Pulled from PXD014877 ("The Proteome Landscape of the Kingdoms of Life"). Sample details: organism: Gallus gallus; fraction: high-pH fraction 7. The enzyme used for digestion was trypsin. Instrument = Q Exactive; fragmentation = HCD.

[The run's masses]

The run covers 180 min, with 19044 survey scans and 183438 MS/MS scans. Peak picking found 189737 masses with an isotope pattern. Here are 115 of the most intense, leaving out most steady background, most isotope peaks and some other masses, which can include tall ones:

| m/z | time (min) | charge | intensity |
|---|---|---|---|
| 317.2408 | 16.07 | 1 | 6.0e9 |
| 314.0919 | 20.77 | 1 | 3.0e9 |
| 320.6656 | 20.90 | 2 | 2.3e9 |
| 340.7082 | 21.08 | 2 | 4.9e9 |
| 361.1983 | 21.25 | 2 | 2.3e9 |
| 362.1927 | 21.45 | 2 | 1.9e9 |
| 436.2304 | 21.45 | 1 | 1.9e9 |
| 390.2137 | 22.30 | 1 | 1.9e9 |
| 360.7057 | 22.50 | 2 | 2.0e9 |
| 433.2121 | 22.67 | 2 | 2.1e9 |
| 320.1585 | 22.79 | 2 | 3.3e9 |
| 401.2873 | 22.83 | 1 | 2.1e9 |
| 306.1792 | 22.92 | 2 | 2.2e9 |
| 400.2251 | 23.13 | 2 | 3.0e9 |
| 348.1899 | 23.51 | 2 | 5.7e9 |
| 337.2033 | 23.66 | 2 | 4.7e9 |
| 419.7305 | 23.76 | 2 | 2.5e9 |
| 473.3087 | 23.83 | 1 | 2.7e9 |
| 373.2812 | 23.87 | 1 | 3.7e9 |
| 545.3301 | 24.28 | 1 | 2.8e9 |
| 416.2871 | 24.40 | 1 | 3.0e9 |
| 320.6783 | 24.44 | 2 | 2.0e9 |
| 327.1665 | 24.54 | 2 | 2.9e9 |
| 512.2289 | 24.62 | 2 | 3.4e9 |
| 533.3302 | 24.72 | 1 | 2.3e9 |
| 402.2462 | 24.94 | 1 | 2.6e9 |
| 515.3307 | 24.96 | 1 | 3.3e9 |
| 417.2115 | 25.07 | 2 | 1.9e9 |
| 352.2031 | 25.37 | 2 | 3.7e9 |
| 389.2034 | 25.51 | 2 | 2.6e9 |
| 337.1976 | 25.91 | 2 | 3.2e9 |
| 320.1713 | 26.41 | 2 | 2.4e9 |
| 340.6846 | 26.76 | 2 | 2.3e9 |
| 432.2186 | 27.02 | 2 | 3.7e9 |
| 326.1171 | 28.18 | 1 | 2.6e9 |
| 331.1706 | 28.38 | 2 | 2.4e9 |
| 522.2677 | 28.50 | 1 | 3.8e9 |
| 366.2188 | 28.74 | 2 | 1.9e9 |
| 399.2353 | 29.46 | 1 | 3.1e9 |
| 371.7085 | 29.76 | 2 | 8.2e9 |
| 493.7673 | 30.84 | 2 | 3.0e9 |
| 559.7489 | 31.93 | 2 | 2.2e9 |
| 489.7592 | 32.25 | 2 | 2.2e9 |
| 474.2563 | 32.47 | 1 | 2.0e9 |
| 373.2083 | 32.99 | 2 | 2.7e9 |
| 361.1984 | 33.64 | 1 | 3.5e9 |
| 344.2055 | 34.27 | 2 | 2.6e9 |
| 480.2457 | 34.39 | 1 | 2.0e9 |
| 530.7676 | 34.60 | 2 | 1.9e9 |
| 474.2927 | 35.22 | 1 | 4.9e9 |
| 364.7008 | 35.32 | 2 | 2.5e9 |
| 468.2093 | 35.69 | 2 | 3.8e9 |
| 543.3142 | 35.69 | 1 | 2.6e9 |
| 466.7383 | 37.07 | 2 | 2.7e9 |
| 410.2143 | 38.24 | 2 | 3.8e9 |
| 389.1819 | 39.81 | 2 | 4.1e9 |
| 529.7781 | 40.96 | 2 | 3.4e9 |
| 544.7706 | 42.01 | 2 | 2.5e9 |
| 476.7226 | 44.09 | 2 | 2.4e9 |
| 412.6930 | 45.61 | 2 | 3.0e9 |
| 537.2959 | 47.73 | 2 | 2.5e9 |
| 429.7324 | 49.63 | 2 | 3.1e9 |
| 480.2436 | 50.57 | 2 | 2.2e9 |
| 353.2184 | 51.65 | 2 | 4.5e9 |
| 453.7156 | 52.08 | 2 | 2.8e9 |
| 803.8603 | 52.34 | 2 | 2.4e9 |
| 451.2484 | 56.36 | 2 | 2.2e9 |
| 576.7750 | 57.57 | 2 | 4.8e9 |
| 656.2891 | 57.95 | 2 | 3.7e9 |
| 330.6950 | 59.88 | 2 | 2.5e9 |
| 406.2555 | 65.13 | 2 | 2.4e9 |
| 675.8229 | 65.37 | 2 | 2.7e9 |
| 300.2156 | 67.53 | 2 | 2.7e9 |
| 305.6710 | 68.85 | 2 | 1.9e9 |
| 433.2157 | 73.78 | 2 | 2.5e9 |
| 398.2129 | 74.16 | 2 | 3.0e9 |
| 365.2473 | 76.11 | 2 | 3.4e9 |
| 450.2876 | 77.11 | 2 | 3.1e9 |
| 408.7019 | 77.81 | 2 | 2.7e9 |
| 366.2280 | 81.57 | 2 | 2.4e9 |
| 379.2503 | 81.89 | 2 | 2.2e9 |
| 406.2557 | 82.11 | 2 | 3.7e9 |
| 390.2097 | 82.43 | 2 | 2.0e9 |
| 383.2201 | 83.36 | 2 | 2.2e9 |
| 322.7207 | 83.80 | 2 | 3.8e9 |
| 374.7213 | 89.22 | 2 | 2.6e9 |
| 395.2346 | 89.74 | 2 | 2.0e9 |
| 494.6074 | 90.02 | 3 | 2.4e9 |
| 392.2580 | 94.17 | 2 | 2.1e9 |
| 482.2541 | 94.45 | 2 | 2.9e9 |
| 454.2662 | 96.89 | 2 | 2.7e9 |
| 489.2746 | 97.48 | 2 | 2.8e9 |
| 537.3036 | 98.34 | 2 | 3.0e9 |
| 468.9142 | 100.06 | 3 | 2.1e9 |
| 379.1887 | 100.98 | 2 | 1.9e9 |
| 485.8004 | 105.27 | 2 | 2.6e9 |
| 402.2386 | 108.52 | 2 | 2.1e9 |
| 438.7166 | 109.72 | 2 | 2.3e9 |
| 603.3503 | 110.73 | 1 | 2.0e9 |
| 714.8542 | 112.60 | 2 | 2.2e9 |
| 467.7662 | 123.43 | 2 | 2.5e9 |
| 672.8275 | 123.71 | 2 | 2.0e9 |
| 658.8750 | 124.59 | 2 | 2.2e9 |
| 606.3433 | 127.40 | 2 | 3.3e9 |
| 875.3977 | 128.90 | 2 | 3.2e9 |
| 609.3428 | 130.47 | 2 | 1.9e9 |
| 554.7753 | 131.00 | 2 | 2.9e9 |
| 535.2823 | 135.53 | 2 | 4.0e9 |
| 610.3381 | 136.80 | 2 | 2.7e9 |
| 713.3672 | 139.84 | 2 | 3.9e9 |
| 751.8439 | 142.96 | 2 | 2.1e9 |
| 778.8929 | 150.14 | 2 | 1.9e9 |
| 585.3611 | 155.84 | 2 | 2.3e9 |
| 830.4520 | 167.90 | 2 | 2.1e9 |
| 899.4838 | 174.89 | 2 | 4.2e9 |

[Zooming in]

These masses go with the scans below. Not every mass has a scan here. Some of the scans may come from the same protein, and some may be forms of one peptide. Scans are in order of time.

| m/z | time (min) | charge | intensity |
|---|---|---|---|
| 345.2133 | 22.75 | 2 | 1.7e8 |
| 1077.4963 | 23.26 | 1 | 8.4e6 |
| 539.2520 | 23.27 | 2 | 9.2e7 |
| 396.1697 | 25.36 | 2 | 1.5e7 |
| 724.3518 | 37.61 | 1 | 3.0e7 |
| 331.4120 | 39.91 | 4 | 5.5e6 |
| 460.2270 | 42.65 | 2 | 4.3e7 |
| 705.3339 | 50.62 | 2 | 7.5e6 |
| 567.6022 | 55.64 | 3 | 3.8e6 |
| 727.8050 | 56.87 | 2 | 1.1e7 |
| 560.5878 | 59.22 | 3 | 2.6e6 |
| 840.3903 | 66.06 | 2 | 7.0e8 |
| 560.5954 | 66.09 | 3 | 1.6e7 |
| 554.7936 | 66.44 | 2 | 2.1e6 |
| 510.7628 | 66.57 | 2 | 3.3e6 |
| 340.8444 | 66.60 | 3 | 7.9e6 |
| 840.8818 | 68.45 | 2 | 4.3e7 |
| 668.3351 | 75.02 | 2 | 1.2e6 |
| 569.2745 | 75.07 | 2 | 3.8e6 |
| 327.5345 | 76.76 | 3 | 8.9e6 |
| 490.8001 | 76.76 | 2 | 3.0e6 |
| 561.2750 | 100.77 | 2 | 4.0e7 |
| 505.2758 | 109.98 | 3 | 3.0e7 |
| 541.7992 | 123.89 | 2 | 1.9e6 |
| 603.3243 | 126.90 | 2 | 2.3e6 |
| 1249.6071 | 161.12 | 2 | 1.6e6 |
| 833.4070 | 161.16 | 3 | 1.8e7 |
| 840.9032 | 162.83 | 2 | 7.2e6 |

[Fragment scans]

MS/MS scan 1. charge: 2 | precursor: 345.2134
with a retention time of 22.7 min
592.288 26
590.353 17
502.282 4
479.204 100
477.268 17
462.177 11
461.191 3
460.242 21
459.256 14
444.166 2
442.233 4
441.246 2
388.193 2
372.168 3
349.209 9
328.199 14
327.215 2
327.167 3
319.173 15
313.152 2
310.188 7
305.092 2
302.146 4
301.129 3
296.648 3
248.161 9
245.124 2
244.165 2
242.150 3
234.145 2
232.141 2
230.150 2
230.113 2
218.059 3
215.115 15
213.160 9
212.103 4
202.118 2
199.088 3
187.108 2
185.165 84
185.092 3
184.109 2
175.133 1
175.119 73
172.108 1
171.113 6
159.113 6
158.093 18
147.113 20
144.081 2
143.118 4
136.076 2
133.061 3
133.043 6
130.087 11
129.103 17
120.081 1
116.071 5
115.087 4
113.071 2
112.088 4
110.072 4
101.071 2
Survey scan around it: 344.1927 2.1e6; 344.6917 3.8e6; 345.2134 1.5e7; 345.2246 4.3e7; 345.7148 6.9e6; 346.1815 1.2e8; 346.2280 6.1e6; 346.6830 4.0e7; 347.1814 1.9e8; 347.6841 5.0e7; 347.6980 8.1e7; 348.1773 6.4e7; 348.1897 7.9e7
Peaks accounted for: no assignments
Possible sequences: no reliable match

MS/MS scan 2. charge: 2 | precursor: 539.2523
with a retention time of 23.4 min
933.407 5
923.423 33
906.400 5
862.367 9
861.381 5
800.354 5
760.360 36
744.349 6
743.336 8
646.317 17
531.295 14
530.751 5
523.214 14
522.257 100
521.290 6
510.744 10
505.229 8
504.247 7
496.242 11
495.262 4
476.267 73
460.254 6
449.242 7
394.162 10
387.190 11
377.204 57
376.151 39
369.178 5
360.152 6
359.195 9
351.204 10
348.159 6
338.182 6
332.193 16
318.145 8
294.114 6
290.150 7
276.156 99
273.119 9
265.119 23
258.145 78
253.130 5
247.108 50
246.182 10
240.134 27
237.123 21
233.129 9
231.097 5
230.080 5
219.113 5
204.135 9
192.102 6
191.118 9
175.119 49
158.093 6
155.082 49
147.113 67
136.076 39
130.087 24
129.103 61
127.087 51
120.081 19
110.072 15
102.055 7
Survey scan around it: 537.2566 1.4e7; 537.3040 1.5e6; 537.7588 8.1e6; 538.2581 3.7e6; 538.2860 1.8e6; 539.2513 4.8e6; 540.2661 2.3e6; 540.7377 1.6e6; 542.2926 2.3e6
Peaks accounted for: y1 at 147.113, y3 at 332.193, y4 at 460.254, y6 at 646.317, y7 at 760.360, y8 at 923.423, y9^2 at 510.744, b2 at 155.082, b3 at 318.145, y1-H2O at 129.103, y1-NH3 at 130.087, y2-NH3 at 258.145, y7-NH3 at 743.336, y8-NH3 at 906.400, a2 at 127.087, a3 at 290.150, Imm-Y at 136.076
Possible sequences:
1. GPYNDAQGQK 0.99
Protein: Sodium/potassium-transporting ATPase subunit beta-1 (ATP1B1, P08251)

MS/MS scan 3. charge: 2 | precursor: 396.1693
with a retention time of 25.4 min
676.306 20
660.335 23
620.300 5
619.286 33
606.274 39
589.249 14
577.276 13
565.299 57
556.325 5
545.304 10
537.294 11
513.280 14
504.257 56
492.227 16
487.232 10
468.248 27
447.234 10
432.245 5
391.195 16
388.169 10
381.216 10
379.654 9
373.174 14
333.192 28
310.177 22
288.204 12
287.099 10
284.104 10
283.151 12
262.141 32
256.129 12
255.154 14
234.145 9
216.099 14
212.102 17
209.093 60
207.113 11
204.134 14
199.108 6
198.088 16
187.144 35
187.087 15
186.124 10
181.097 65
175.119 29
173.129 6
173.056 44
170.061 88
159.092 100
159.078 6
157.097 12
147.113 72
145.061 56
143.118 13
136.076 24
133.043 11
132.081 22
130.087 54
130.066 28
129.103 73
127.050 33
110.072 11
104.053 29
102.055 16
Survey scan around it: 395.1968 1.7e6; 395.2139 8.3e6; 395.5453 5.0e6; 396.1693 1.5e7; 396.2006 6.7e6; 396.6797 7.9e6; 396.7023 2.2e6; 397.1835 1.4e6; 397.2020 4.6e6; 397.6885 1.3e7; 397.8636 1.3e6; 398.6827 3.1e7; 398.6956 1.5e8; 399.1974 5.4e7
Peaks accounted for: y1 at 147.113, y2 at 333.192, y3 at 447.234, y4 at 504.257, y5 at 619.286, y6 at 676.306, b2 at 173.056, y1-H2O at 129.103, y1-NH3 at 130.087, y4-NH3 at 487.232, a2 at 145.061, int DGN at 287.099, Imm-W at 159.092
Possible sequences:
1. DGDGNWK 0.99
Protein: Sodium/potassium-transporting ATPase subunit beta-1 (ATP1B1, P08251)

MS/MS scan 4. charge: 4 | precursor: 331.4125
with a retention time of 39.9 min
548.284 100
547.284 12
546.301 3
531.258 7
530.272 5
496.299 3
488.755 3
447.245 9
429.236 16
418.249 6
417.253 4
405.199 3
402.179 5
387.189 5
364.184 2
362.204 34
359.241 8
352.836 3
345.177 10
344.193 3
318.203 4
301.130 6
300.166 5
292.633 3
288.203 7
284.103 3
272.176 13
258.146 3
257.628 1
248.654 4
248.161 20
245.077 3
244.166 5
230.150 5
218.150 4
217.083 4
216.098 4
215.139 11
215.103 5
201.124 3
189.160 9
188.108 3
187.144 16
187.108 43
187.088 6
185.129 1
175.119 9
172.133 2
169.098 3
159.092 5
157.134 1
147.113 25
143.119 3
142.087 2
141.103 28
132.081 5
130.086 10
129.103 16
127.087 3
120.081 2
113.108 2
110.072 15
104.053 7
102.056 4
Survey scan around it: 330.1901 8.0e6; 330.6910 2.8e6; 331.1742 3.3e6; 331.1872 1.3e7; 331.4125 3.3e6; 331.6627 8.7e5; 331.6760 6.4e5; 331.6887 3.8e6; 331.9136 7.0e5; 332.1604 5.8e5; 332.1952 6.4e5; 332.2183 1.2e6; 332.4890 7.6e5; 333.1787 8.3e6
Peaks accounted for: y1 at 175.119, y2 at 288.203, y3 at 359.241, y4 at 496.299, y4^2 at 248.654, y8^2 at 488.755, y9^3 at 364.184, Imm-E at 102.056, Imm-M at 104.053, Imm-H at 110.072
Possible sequences:
1. MTNHDVEHAIR 0.90
Protein: Annexin (Q6B344)

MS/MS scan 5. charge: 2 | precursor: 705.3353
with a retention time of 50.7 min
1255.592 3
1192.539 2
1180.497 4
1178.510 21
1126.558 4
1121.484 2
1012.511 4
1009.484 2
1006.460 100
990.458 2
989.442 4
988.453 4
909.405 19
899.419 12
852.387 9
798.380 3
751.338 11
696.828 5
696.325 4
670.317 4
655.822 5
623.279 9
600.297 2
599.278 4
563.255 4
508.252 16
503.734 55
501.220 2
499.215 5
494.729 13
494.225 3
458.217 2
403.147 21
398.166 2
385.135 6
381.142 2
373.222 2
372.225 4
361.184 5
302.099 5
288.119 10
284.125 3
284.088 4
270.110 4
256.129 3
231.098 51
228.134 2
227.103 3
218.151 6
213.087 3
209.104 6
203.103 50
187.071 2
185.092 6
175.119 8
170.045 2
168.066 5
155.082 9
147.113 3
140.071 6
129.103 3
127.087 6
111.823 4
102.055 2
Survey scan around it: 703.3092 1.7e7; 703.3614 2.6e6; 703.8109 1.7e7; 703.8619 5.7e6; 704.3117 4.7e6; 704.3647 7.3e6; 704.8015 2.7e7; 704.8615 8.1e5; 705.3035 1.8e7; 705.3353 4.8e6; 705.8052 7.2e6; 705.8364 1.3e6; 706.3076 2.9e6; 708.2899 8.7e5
Peaks accounted for: y1 at 147.113, y2 at 218.151, y5 at 599.278, y6 at 670.317, y7 at 798.380, y8 at 899.419, y9 at 1012.511, y10 at 1126.558, y11 at 1255.592, b2 at 155.082, b3 at 284.125, b4 at 398.166, b11 at 1192.539, y1-H2O at 129.103, b4-NH3 at 381.142, b5-NH3 at 494.225, b12-H2O^2 at 623.279, a2 at 127.087, a3 at 256.129, prec-H2O^2 at 696.325, prec-NH3^2 at 696.828, Imm-E at 102.055
Possible sequences:
1. GPENLTQAHEDAK 0.99
Protein: Annexin (Q6B344)

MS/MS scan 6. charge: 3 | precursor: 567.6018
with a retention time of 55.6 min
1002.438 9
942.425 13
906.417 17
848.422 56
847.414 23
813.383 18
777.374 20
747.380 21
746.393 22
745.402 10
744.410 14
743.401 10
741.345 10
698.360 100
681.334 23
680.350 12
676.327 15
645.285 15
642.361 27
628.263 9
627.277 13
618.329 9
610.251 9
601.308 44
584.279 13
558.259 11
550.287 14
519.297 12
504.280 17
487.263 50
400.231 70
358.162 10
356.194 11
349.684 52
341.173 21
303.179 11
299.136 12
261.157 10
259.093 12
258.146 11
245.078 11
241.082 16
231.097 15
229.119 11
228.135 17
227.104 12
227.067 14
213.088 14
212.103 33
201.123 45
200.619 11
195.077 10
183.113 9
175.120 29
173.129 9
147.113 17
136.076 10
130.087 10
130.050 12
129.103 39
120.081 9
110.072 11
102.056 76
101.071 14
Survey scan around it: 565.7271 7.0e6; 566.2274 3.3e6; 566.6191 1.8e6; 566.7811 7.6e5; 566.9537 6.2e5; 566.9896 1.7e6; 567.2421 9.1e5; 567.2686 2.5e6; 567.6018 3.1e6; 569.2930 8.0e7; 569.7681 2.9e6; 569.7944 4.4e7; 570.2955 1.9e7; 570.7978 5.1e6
Peaks accounted for: y1 at 175.120, y3 at 303.179, y4 at 400.231, y4^2 at 200.619, y5 at 487.263, y6 at 601.308, y7 at 698.360, y7^2 at 349.684, y8 at 813.383, y9 at 942.425, b2 at 228.135, b3 at 356.194, b5 at 558.259, b6 at 645.285, b9 at 1002.438, y6-NH3 at 584.279, y7-H2O at 680.350, y7-NH3 at 681.334, y7-NH3^2 at 341.173, b6-H2O at 627.277, b6-NH3 at 628.263, b7-NH3 at 741.345, int SI-CO at 173.129, int SI-H2O at 183.113, int SI at 201.123, int PN at 212.103, int DP at 213.088, int ED-H2O at 227.067, int ED at 245.078, int PNS at 299.136, int IED at 358.162, Imm-Q at 101.071, Imm-E at 102.056
Possible sequences:
1. LNQSDSIEDPNSPAGR with an M+1 precursor 0.99
Protein: Protein Hook homolog 3 (HOOK3, A0A8V0Y7B7)

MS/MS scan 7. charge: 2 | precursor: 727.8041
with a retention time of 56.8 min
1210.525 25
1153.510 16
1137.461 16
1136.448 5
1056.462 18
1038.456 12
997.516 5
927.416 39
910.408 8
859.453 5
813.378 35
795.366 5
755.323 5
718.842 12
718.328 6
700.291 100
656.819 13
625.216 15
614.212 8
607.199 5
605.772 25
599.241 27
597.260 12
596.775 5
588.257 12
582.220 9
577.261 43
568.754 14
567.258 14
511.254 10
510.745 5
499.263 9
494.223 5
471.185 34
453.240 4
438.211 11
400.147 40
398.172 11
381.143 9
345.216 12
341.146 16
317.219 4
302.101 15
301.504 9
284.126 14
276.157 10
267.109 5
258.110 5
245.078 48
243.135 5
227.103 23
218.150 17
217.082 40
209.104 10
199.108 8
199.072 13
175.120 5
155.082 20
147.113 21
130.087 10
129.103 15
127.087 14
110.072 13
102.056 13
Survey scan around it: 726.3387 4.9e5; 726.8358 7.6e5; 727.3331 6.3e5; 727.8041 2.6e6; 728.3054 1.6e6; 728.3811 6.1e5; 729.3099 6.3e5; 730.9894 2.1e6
Peaks accounted for: y3 at 400.147, y4 at 471.185, y5 at 599.241, y6 at 700.291, y7 at 813.378, y8 at 927.416, y9 at 1056.462, y10 at 1153.510, y10^2 at 577.261, y11 at 1210.525, y11^2 at 605.772, b2 at 245.078, b3 at 302.101, b7 at 755.323, y5-NH3 at 582.220, y7-H2O at 795.366, y10-NH3^2 at 568.754, y11-NH3^2 at 597.260, b4-H2O at 381.143, b6-NH3 at 625.216, b11-NH3^2 at 588.257, a2 at 217.082, int GP-CO at 127.087, int GP at 155.082, int PE-CO at 199.108, int AH at 209.104, int PE at 227.103, int HE at 267.109, int EGP at 284.126, int PEN at 341.146, int TQAH at 438.211, Imm-E at 102.056, Imm-H at 110.072
Possible sequences:
1. DEGPENLTQAHED 0.99
Protein: Annexin (Q6B344)

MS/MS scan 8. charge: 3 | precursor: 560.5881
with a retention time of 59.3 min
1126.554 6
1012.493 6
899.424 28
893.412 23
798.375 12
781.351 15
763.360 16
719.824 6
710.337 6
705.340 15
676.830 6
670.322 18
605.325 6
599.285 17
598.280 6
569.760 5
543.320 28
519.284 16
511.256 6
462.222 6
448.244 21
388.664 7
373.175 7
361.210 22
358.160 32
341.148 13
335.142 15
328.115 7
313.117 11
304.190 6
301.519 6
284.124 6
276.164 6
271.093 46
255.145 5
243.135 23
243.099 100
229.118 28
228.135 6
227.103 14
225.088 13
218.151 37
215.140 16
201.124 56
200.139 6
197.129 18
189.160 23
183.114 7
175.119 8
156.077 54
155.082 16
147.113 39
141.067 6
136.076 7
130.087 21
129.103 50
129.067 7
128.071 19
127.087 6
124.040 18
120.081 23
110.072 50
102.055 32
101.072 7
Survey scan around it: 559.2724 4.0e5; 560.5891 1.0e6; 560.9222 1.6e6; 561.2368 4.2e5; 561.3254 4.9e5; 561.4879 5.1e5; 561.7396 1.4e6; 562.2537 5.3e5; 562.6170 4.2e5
Against scan 5, the neutral mass is about 270.09 Da heavier. The peaks in common include scan 5's y1, y2, y5, y6, y7, y8 and y10.
Peaks accounted for: y1 at 147.113, y2 at 218.151, y4 at 462.222, y5 at 599.285, y6 at 670.322, y7 at 798.375, y8 at 899.424, y10 at 1126.554, y12^2 at 676.830, y13^2 at 705.340, b2 at 271.093, b3 at 328.115, b7 at 781.351, y1-H2O at 129.103, y1-NH3 at 130.087, y2-H2O at 200.139, y2-NH3 at 201.124, a2 at 243.099, int GP-CO at 127.087, int GP at 155.082, int LT-H2O at 197.129, int LT at 215.140, int PE at 227.103, int NL at 228.135, int EGP at 284.124, int PEN at 341.148, Imm-Q at 101.072, Imm-E at 102.055, Imm-H at 110.072
Possible sequences:
1. [Delta:H(2)C(2)]-DEGPENLTQAHEDAK 0.85
2. none of these 0.15
Protein: Annexin (Q6B344)

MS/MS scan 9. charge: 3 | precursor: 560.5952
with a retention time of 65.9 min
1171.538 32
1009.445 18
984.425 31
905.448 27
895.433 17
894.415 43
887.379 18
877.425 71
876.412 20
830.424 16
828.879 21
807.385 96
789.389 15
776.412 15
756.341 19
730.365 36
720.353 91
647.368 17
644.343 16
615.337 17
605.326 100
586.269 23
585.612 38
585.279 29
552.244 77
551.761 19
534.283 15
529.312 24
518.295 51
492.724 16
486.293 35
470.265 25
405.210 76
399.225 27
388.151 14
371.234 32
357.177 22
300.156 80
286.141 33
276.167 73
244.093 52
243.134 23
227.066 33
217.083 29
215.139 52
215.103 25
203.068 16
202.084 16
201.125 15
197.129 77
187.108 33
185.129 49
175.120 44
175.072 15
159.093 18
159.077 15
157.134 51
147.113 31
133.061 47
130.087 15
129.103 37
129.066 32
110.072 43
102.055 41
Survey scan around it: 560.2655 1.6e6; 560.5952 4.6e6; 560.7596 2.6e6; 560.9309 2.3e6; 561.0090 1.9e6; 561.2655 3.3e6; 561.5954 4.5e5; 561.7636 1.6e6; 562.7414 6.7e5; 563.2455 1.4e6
Peaks accounted for: y1 at 175.120, y2 at 276.167, y3 at 405.210, y4 at 518.295, y5 at 605.326, y6 at 720.353, y7 at 807.385, y8 at 894.415, y9 at 1009.445, b2 at 185.129, b3 at 300.156, b4 at 399.225, b5 at 470.265, y8-H2O at 876.412, a2 at 157.134, int ADV at 286.141, int ADVA at 357.177, Imm-E at 102.055
Possible sequences:
1. LADVASNDSSDSLETR 0.99
Protein: Annexin (Q6B344)

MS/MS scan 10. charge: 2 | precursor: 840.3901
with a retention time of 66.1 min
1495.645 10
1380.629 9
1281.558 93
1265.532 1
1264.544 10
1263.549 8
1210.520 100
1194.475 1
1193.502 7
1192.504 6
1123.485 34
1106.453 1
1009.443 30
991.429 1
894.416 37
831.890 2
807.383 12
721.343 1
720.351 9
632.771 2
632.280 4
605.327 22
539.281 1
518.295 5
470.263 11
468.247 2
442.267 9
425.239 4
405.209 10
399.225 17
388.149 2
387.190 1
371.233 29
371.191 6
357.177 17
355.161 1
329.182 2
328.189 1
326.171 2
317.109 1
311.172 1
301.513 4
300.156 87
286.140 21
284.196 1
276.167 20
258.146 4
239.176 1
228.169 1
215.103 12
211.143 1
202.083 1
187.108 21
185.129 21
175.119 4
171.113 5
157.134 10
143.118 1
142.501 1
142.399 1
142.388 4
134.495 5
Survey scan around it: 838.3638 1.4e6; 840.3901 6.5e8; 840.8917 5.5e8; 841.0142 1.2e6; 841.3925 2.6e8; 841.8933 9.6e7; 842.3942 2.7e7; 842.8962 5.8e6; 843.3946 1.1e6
Same neutral mass as scan 9, at another charge and at about the same time. Recurring here: that scan's y2, y3, y4, y5, y6, y7, y8 and y9.
Peaks accounted for: y1 at 175.119, y2 at 276.167, y3 at 405.209, y4 at 518.295, y5 at 605.327, y6 at 720.351, y7 at 807.383, y8 at 894.416, y9 at 1009.443, y10 at 1123.485, y11 at 1210.520, y12 at 1281.558, y13 at 1380.629, y14 at 1495.645, b2 at 185.129, b3 at 300.156, b4 at 399.225, b5 at 470.263, y9-H2O at 991.429, y10-NH3 at 1106.453, y11-H2O at 1192.504, y11-NH3 at 1193.502, y12-H2O at 1263.549, y12-NH3 at 1264.544, y12-H2O^2 at 632.280, y12-NH3^2 at 632.771, b6-H2O at 539.281, a2 at 157.134, a5 at 442.267, int VA-CO at 143.118, int VA at 171.113, int DV-CO at 187.108, int SN at 202.083, int DV at 215.103, int VAS at 258.146, int ADV at 286.140, int SND at 317.109, int ADVA at 357.177, int ASND at 388.149
Possible sequences:
1. LADVASNDSSDSLETR 0.99
Protein: Annexin (Q6B344)

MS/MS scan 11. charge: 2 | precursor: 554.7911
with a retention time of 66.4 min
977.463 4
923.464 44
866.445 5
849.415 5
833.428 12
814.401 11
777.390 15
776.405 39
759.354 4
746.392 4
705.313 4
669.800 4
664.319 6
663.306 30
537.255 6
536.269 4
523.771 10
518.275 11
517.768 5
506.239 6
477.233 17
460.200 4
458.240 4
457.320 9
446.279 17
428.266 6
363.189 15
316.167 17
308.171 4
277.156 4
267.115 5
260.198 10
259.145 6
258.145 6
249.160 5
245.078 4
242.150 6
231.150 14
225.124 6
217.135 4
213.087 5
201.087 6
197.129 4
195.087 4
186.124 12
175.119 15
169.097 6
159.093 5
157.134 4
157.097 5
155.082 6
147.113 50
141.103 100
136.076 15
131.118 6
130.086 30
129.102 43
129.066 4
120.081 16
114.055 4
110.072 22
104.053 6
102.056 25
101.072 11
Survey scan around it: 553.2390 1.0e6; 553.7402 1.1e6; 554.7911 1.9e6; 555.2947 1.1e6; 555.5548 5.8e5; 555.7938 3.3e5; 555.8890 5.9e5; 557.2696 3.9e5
Peaks accounted for: y1 at 147.113, y3 at 363.189, y4 at 477.233, y5 at 663.306, y6 at 776.405, y7 at 923.464, b3 at 446.279, b5 at 746.392, b6 at 833.428, y1-H2O at 129.102, y1-NH3 at 130.086, y2-H2O at 258.145, y4-NH3 at 460.200, y6-NH3 at 759.354, b2-NH3 at 316.167, b3-H2O at 428.266, b4-NH3^2 at 308.171, Imm-E at 102.056, Imm-F at 120.081, Imm-W at 159.093
Possible sequences:
1. K[Carbamidomethyl]FIWNSEK 0.75
2. [Carbamidomethyl]-KFIWNSEK 0.15
The site of the modification is ambiguous.
Protein: Sodium/potassium-transporting ATPase subunit beta-1 (ATP1B1, P08251)

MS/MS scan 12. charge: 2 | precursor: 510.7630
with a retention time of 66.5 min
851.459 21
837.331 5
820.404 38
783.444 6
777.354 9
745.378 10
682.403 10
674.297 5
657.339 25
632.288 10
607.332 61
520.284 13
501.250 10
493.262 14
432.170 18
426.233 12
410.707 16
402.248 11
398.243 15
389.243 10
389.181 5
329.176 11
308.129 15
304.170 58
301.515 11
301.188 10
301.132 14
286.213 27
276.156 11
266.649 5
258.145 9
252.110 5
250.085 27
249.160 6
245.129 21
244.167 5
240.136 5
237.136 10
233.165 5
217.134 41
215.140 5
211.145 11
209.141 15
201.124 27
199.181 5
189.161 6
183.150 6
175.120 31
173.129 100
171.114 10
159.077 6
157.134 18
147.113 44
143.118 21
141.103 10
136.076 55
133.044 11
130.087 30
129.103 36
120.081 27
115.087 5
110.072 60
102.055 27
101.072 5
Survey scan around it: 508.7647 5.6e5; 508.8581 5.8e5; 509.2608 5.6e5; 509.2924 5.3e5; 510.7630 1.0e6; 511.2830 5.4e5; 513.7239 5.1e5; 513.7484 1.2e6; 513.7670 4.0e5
Peaks accounted for: y1 at 147.113, y2 at 276.156, y3 at 389.243, y4 at 520.284, y5 at 657.339, y5^2 at 329.176, y6 at 820.404, y6^2 at 410.707, b2 at 201.124, b4 at 501.250, b5 at 632.288, b6 at 745.378, y1-H2O at 129.103, y1-NH3 at 130.087, y2-H2O at 258.145, a2 at 173.129, int YH at 301.132, int YHM at 432.170, Imm-E at 102.055, Imm-H at 110.072, Imm-Y at 136.076
Possible sequences:
1. SLYHMIEK 0.99
Protein: Annexin (Q6B344)

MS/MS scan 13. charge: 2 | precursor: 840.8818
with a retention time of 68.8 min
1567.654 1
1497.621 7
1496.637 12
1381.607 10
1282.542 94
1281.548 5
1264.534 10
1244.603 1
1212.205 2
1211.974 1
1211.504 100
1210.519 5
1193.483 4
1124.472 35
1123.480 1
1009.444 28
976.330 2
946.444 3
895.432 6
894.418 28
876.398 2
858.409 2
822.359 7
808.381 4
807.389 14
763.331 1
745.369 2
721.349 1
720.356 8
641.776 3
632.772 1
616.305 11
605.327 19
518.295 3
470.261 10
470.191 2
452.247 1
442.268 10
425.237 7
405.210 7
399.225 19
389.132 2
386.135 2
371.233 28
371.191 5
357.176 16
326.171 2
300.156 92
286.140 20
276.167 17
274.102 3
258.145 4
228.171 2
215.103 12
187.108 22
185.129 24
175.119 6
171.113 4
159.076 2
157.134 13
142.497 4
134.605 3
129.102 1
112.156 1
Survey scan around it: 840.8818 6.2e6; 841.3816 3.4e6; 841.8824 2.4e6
Relative to scan 10, this peptide measures about 0.98 Da heavier. The peaks in common include that scan's y2, y3, y4, y5, y6, y7, y8 and y9. Shifted by that mass: that scan's y10 to 1124.472, y11 to 1211.504, y12 to 1282.542, y13 to 1381.607, y14 to 1496.637.
Peaks accounted for: y1 at 175.119, y2 at 276.167, y3 at 405.210, y4 at 518.295, y5 at 605.327, y6 at 720.356, y7 at 807.389, y8 at 894.418, y9 at 1009.444, y10 at 1124.472, y11 at 1211.504, y12 at 1282.542, y12^2 at 641.776, y13 at 1381.607, y14 at 1496.637, b2 at 185.129, b3 at 300.156, b4 at 399.225, b5 at 470.261, y11-H2O at 1193.483, y12-H2O at 1264.534, y12-H2O^2 at 632.772, b5-H2O at 452.247, a2 at 157.134, a5 at 442.268, int AS at 159.076, int VA at 171.113, int DV-CO at 187.108, int DV at 215.103, int VAS at 258.145, int ASN[Deamidated] at 274.102, int ADV at 286.140, int ADVA at 357.176, int ASN[Deamidated]D at 389.132
Possible sequences:
1. LADVASN[Deamidated]DSSDSLETR 0.99
Protein: Annexin (Q6B344)

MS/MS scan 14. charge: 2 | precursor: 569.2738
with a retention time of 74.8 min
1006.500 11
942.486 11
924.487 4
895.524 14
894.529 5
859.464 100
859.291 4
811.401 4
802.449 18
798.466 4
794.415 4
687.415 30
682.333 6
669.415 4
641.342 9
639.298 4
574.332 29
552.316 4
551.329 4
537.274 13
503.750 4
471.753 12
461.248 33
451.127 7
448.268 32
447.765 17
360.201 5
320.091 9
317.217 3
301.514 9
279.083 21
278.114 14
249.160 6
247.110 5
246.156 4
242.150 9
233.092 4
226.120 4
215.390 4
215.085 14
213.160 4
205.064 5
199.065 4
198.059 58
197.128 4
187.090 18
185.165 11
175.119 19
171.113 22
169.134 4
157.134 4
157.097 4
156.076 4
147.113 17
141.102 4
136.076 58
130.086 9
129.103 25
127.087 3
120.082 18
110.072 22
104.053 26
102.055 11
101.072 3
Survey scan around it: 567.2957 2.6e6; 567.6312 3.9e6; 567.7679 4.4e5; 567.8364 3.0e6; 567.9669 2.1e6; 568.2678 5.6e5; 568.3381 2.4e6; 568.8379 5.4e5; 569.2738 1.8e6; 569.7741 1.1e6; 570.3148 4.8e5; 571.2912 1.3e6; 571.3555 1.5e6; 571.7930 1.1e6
Peaks accounted for: y1 at 175.119, y2 at 246.156, y3 at 360.201, y4 at 461.248, y5 at 574.332, y6 at 687.415, y7 at 802.449, y8 at 859.464, y9 at 1006.500, y9^2 at 503.750, b2 at 279.083, b4 at 451.127, y9-CH4SO^2 at 471.753, b2-CH4SO at 215.085, prec-CH4SO^2 at 537.274, int M[Oxidation]GD at 320.091, Imm-M at 104.053
Possible sequences:
1. MM[Oxidation]GDLLTNAR 0.98
Protein: Ferritin (FTL, A0A3S5ZPH2)

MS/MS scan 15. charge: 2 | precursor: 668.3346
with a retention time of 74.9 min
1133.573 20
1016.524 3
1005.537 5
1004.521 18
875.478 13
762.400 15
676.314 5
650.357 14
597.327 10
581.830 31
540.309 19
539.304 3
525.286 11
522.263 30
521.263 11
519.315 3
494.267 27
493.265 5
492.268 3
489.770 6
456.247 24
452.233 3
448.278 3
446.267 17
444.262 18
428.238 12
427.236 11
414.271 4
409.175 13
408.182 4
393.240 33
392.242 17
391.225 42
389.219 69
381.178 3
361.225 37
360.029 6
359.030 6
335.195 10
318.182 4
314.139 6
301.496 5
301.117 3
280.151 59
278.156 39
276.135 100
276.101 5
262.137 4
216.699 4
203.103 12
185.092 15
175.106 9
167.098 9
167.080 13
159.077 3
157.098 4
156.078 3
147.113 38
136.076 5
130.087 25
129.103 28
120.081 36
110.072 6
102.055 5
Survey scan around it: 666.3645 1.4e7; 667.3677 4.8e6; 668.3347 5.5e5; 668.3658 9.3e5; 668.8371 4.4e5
Peaks accounted for: y1 at 147.113, y3 at 335.195, y4 at 448.278, y5 at 519.315, y7 at 762.400, y8 at 875.478, y9 at 1004.521, y10 at 1133.573, b2 at 203.103, y1-H2O at 129.103, y1-NH3 at 130.087, b2-H2O at 185.092, b3-H2O at 314.139, a2 at 175.106, Imm-E at 102.055
Possible sequences:
1. TTEELNEALSTK 0.99
Protein: Protein Hook homolog 3 (HOOK3, A0A8V0Y7B7)

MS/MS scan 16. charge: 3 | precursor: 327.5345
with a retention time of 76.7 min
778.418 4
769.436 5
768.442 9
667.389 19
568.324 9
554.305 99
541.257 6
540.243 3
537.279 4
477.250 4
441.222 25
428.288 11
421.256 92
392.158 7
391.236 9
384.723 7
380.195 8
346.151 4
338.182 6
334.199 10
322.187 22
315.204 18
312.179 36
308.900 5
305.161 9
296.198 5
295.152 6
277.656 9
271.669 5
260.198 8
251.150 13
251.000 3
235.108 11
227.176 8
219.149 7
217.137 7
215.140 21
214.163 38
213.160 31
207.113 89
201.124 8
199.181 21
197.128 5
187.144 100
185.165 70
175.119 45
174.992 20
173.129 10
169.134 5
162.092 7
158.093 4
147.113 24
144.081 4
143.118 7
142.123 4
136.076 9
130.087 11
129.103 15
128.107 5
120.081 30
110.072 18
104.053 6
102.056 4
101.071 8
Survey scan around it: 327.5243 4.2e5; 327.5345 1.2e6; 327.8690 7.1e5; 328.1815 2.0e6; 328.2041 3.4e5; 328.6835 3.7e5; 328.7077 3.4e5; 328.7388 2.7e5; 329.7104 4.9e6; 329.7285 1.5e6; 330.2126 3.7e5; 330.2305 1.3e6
Peaks accounted for: y1 at 175.119, y2 at 312.179, y3 at 441.222, y4 at 554.305, y4^2 at 277.656, y5 at 667.389, y5^2 at 334.199, y6 at 768.442, y6^2 at 384.723, b2 at 213.160, y1-NH3 at 158.093, y2-NH3 at 295.152, y4-NH3 at 537.279, b3-H2O at 296.198, a2 at 185.165, int LEH at 380.195, Imm-E at 102.056, Imm-H at 110.072
Possible sequences:
1. LVTILEHR 0.99
Protein: DNA repair protein XRCC2 (XRCC2, O43543, Homo sapiens)

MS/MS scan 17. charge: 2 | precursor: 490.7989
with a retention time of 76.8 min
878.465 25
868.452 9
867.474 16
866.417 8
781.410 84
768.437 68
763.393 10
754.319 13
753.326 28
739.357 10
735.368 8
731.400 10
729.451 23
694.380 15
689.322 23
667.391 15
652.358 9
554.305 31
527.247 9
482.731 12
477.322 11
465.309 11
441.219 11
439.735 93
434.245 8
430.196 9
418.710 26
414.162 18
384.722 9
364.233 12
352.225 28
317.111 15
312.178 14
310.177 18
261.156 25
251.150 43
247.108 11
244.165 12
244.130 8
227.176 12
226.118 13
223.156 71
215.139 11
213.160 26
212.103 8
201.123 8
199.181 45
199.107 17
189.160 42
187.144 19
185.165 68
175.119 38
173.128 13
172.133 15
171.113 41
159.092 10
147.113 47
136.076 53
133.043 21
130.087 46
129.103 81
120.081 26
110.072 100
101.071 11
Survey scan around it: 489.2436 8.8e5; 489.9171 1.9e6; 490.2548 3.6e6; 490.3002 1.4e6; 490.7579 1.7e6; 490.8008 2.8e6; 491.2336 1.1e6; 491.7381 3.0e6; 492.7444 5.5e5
The same neutral mass as scan 16, at another charge and at about the same time. Recurring here: that scan's b2, y1, y2, y3, y4, y5, y6 and y6^2.
Peaks accounted for: y1 at 175.119, y2 at 312.178, y3 at 441.219, y4 at 554.305, y5 at 667.391, y6 at 768.437, y6^2 at 384.722, b2 at 213.160, a2 at 185.165, Imm-H at 110.072
Possible sequences:
1. LVTILEHR 0.99
Protein: DNA repair protein XRCC2 (XRCC2, O43543, Homo sapiens)

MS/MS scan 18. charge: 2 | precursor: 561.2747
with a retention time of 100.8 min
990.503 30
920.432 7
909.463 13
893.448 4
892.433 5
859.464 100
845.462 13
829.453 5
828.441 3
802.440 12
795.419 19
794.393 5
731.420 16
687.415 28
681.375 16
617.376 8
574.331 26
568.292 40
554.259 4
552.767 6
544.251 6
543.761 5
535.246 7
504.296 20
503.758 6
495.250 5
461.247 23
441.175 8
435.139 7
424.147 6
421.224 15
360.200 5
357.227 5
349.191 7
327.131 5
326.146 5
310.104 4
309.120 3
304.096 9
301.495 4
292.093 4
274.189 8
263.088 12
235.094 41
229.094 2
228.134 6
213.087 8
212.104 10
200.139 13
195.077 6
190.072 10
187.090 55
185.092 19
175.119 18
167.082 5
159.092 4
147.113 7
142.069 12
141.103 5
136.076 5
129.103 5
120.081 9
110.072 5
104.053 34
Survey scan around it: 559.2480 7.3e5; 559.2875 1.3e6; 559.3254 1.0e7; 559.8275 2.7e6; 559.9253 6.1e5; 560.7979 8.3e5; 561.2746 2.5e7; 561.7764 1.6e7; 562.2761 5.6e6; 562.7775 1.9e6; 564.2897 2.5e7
Compared with scan 14, this peptide measures about 16.00 Da lighter. The peaks in common include that scan's y1, y3, y4, y5, y6, y7 and y8. Moved by the same mass: that scan's b2 to 263.088, b4 to 435.139, y9 to 990.503.
Peaks accounted for: y1 at 175.119, y3 at 360.200, y4 at 461.247, y5 at 574.331, y6 at 687.415, y7 at 802.440, y8 at 859.464, y9 at 990.503, b2 at 263.088, b4 at 435.139, a2 at 235.094, prec-NH3^2 at 552.767, int MGD at 304.096, Imm-M at 104.053
Possible sequences:
1. MMGDLLTNAR 0.99
Protein: Ferritin (FTL, A0A3S5ZPH2)
Probably mixed in: DPNNLFM[Oxidation]VR (2+), giving b2 at 213.087, y2 at 274.189, b3 at 327.131, y3 at 421.224, b4 at 441.175, b5 at 554.259, y4 at 568.292, y5 at 681.375, y6 at 795.419, y7 at 909.463

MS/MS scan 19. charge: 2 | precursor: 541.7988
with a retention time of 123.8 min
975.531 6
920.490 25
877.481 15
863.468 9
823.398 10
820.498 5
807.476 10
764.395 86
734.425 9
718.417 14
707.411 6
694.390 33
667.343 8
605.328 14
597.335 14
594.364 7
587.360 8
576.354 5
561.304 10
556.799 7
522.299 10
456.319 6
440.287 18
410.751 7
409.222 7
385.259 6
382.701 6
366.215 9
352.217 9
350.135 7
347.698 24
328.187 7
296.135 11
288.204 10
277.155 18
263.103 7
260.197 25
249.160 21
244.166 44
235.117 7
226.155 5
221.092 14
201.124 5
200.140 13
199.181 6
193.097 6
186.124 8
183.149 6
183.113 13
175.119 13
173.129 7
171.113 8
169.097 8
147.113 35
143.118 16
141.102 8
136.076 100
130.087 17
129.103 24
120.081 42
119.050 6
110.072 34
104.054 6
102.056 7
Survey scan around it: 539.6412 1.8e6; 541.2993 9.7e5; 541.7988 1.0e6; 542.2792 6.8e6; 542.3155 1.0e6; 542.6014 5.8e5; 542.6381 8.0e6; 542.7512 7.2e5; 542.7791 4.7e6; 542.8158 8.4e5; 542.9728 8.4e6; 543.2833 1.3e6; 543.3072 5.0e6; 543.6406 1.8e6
Peaks accounted for: y1 at 147.113, y2 at 260.197, y4 at 522.299, y5 at 707.411, y6 at 820.498, y6^2 at 410.751, b2 at 263.103, b4 at 561.304, b6 at 823.398, y1-H2O at 129.103, y1-NH3 at 130.087, Imm-F at 120.081
Possible sequences:
1. FDIK[Carbamidomethyl]FDIK 0.75
2. none of these 0.25
Protein: Sodium/potassium-transporting ATPase subunit beta-1 (ATP1B1, P08251), if the peptide is right

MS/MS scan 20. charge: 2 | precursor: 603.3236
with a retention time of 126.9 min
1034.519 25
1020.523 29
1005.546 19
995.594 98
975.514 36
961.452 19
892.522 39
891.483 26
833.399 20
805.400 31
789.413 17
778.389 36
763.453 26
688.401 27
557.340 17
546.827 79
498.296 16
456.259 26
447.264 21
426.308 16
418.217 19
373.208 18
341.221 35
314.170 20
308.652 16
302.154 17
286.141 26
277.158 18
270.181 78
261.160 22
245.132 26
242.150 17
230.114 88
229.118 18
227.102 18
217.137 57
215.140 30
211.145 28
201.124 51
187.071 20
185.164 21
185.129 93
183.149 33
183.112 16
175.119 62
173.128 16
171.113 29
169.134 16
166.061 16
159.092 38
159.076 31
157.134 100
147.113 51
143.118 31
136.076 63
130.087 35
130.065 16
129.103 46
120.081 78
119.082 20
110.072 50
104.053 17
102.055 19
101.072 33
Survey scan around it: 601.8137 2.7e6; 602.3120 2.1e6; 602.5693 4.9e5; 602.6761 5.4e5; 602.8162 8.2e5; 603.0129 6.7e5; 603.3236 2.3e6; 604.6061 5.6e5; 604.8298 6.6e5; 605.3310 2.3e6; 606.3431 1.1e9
Peaks accounted for: y1 at 147.113, y6 at 778.389, y7 at 891.483, y8 at 1020.523, b2 at 185.129, b3 at 314.170, b5 at 498.296, y1-H2O at 129.103, y1-NH3 at 130.087, a2 at 157.134, Imm-Q at 101.072, Imm-E at 102.055, Imm-M at 104.053, Imm-W at 159.092
Possible sequences:
1. ALELAM[Oxidation]VQWK with an M+1 precursor 0.99
Protein: Ferritin (FTL, A0A3S5ZPH2)

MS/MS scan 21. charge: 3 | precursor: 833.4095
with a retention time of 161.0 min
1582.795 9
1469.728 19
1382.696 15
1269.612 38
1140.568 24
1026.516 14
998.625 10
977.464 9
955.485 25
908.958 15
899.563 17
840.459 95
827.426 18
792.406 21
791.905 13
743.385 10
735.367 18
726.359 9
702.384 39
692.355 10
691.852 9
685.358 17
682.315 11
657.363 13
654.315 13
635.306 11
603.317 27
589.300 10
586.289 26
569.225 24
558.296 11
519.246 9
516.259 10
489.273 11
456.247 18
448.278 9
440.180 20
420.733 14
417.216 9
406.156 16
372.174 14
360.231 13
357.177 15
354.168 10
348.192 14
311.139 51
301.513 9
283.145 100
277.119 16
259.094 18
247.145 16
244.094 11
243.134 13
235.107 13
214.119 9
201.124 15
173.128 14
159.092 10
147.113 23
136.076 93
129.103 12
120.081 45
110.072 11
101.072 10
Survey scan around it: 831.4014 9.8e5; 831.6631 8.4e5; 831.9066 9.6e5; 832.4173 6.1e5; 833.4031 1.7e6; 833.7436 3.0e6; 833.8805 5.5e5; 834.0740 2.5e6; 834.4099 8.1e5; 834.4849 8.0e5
Peaks accounted for: y1 at 147.113, y4 at 448.278, y8 at 840.459, y8^2 at 420.733, y9 at 955.485, y10 at 1026.516, y11 at 1140.568, y12 at 1269.612, y12^2 at 635.306, y13 at 1382.696, y13^2 at 691.852, y14 at 1469.728, y14^2 at 735.367, y15 at 1582.795, y15^2 at 791.905, y16^2 at 827.426, y17^2 at 908.958, b2 at 311.139, b3 at 440.180, b4 at 569.225, b5 at 682.315, y1-H2O at 129.103, y14-H2O^2 at 726.359, a2 at 283.145, a5 at 654.315, int LS-CO at 173.128, int LS at 201.124, int YA at 235.107, int EL at 243.134, int EN at 244.094, int EE at 259.094, int FE at 277.119, int LYA at 348.192, int IEN at 357.177, int FEEL at 519.246, Imm-H at 110.072, Imm-F at 120.081, Imm-Y at 136.076, y13^2 M+1 at 692.355, y15^2 M+1 at 792.406
Possible sequences:
1. YFEELYALSIENADPHSASTIK 0.99
Protein: Ferritin (FTL, A0A3S5ZPH2)

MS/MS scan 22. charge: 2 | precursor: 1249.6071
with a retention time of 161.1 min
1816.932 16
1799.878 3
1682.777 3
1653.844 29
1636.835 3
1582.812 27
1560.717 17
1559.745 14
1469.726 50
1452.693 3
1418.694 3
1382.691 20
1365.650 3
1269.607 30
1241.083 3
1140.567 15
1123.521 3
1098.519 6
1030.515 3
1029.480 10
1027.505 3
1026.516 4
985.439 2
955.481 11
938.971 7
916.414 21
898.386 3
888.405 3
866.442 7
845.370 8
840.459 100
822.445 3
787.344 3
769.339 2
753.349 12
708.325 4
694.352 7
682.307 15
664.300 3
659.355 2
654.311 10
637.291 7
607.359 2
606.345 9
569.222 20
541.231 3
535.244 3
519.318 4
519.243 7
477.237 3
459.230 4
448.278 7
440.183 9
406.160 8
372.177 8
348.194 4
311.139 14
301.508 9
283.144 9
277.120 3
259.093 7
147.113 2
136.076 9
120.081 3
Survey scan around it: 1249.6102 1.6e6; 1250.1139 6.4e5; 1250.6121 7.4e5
The same neutral mass as scan 21, in a different charge state and at about the same time. The peaks in common include scan 21's y8, y9, y10, y11, y12, y13, y14 and y15.
Peaks accounted for: y1 at 147.113, y4 at 448.278, y5 at 519.318, y6 at 606.345, y8 at 840.459, y9 at 955.481, y10 at 1026.516, y11 at 1140.567, y12 at 1269.607, y13 at 1382.691, y14 at 1469.726, y15 at 1582.812, y16 at 1653.844, y17 at 1816.932, b2 at 311.139, b3 at 440.183, b4 at 569.222, b5 at 682.307, b6 at 845.370, b7 at 916.414, b8 at 1029.480, y8-H2O at 822.445, y13-NH3 at 1365.650, y14-NH3 at 1452.693, y16-NH3 at 1636.835, y17-NH3 at 1799.878, b5-H2O at 664.300, b7-H2O at 898.386, b9-H2O at 1098.519, a2 at 283.144, a4 at 541.231, a5 at 654.311, prec-NH3^2 at 1241.083, int EE at 259.093, int FE at 277.120, int LYA at 348.194, int EEL at 372.177, int FEE at 406.160, int ELYA at 477.237, int FEEL at 519.243, int EELY at 535.244, Imm-F at 120.081, Imm-Y at 136.076
Possible sequences:
1. YFEELYALSIENADPHSASTIK 0.99
Protein: Ferritin (FTL, A0A3S5ZPH2)

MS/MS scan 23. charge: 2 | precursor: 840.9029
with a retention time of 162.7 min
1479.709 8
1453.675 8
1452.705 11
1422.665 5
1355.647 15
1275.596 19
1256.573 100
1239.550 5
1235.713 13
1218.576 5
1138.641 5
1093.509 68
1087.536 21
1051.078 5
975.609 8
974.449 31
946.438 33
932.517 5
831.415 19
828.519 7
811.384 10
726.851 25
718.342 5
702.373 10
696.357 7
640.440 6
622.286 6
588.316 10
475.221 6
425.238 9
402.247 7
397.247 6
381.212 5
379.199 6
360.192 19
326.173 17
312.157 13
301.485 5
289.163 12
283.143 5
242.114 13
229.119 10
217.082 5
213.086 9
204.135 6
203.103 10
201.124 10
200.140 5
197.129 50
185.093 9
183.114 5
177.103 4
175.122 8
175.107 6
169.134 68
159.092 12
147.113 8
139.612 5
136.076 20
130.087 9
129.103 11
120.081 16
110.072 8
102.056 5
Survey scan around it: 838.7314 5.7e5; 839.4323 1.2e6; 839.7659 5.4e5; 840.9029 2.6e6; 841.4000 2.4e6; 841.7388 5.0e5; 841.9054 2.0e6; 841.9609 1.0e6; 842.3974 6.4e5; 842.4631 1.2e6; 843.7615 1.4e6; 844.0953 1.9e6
Peaks accounted for: y1 at 175.122, y2 at 289.163, y3 at 402.247, y5 at 702.373, y6 at 831.415, y7 at 946.438, y8 at 1093.509, y9 at 1256.573, y10 at 1355.647, y11 at 1452.705, y11^2 at 726.851, b2 at 229.119, b3 at 326.173, b4 at 425.238, y9-NH3 at 1239.550, y11-NH3^2 at 718.342, a2 at 201.124, a4 at 397.247, int PV-CO at 169.134, int DP-CO at 185.093, int PV at 197.129, int DP at 213.086, int DPV at 312.157, int PVY at 360.192, int DPVY at 475.221, int PVYFD at 622.286, Imm-E at 102.056, Imm-F at 120.081, Imm-Y at 136.076, Imm-W at 159.092
Possible sequences:
1. IDPVYFDENWLNR 0.99
Protein: Protein Hook homolog 3 (HOOK3, A0A8V0Y7B7)
Probably mixed in: TTGFGMIYDSLDYAK (2+), giving y1 at 147.113, b2 at 203.103, y3 at 381.212, y6 at 696.357, y7 at 811.384, y8 at 974.449, y9 at 1087.536, y10 at 1218.576, y11 at 1275.596, y12 at 1422.665

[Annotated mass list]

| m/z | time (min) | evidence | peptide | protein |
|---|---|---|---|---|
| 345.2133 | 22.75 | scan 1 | unlabelled | - |
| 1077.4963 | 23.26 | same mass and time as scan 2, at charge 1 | GPYNDAQGQK | ATP1B1 |
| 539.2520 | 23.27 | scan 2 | GPYNDAQGQK | ATP1B1 |
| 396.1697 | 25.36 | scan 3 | DGDGNWK | ATP1B1 |
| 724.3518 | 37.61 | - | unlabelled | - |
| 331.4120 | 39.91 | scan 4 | MTNHDVEHAIR | Annexin (Q6B344) |
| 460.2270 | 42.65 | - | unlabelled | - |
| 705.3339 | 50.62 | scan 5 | GPENLTQAHEDAK | Annexin (Q6B344) |
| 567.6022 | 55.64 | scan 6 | LNQSDSIEDPNSPAGR with an M+1 precursor | HOOK3 |
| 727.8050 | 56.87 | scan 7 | DEGPENLTQAHED | Annexin (Q6B344) |
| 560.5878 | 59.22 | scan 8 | [Delta:H(2)C(2)]-DEGPENLTQAHEDAK | Annexin (Q6B344) |
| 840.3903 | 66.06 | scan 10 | LADVASNDSSDSLETR | Annexin (Q6B344) |
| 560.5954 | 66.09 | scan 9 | LADVASNDSSDSLETR | Annexin (Q6B344) |
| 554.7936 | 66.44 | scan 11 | K[Carbamidomethyl]FIWNSEK (site uncertain) | ATP1B1 |
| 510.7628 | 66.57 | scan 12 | SLYHMIEK | Annexin (Q6B344) |
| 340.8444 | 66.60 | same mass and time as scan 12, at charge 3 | SLYHMIEK | Annexin (Q6B344) |
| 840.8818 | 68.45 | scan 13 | LADVASN[Deamidated]DSSDSLETR | Annexin (Q6B344) |
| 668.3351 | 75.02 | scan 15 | TTEELNEALSTK | HOOK3 |
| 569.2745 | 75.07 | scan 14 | MM[Oxidation]GDLLTNAR | FTL |
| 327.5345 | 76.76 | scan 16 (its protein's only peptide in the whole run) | LVTILEHR | XRCC2 (rests on one peptide) |
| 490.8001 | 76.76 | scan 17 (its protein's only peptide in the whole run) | LVTILEHR | XRCC2 (rests on one peptide) |
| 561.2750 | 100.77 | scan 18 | MMGDLLTNAR | FTL |
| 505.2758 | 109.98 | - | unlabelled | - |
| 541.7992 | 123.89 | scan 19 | FDIK[Carbamidomethyl]FDIK (uncertain) | ATP1B1, if the peptide is right |
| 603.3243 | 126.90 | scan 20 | ALELAM[Oxidation]VQWK with an M+1 precursor | FTL |
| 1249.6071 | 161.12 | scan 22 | YFEELYALSIENADPHSASTIK | FTL |
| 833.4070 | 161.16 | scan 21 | YFEELYALSIENADPHSASTIK | FTL |
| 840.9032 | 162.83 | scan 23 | IDPVYFDENWLNR | HOOK3 |

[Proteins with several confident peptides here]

- Scans 2, 3 and 11: 3 peptides of Sodium/potassium-transporting ATPase subunit beta-1 (ATP1B1, P08251). These scans cover residues 8-22 and 138-147 of its 305 residues. Scan 19 may belong here too.
- Scans 4, 5, 7, 8, 9, 10, 12 and 13: 6 peptides of Annexin (Q6B344). These scans cover residues 508-522, 530-545, 568-578 and 647-654 of its 672 residues.
- Scans 6, 15 and 23: 3 peptides of Protein Hook homolog 3 (HOOK3, A0A8V0Y7B7). These scans cover residues 48-60, 181-192 and 227-242 of its 724 residues.
- Scans 14, 18, 20, 21 and 22: 3 peptides of Ferritin (FTL, A0A3S5ZPH2). These scans cover residues 123-132, 137-158 and 171-180 of its 278 residues.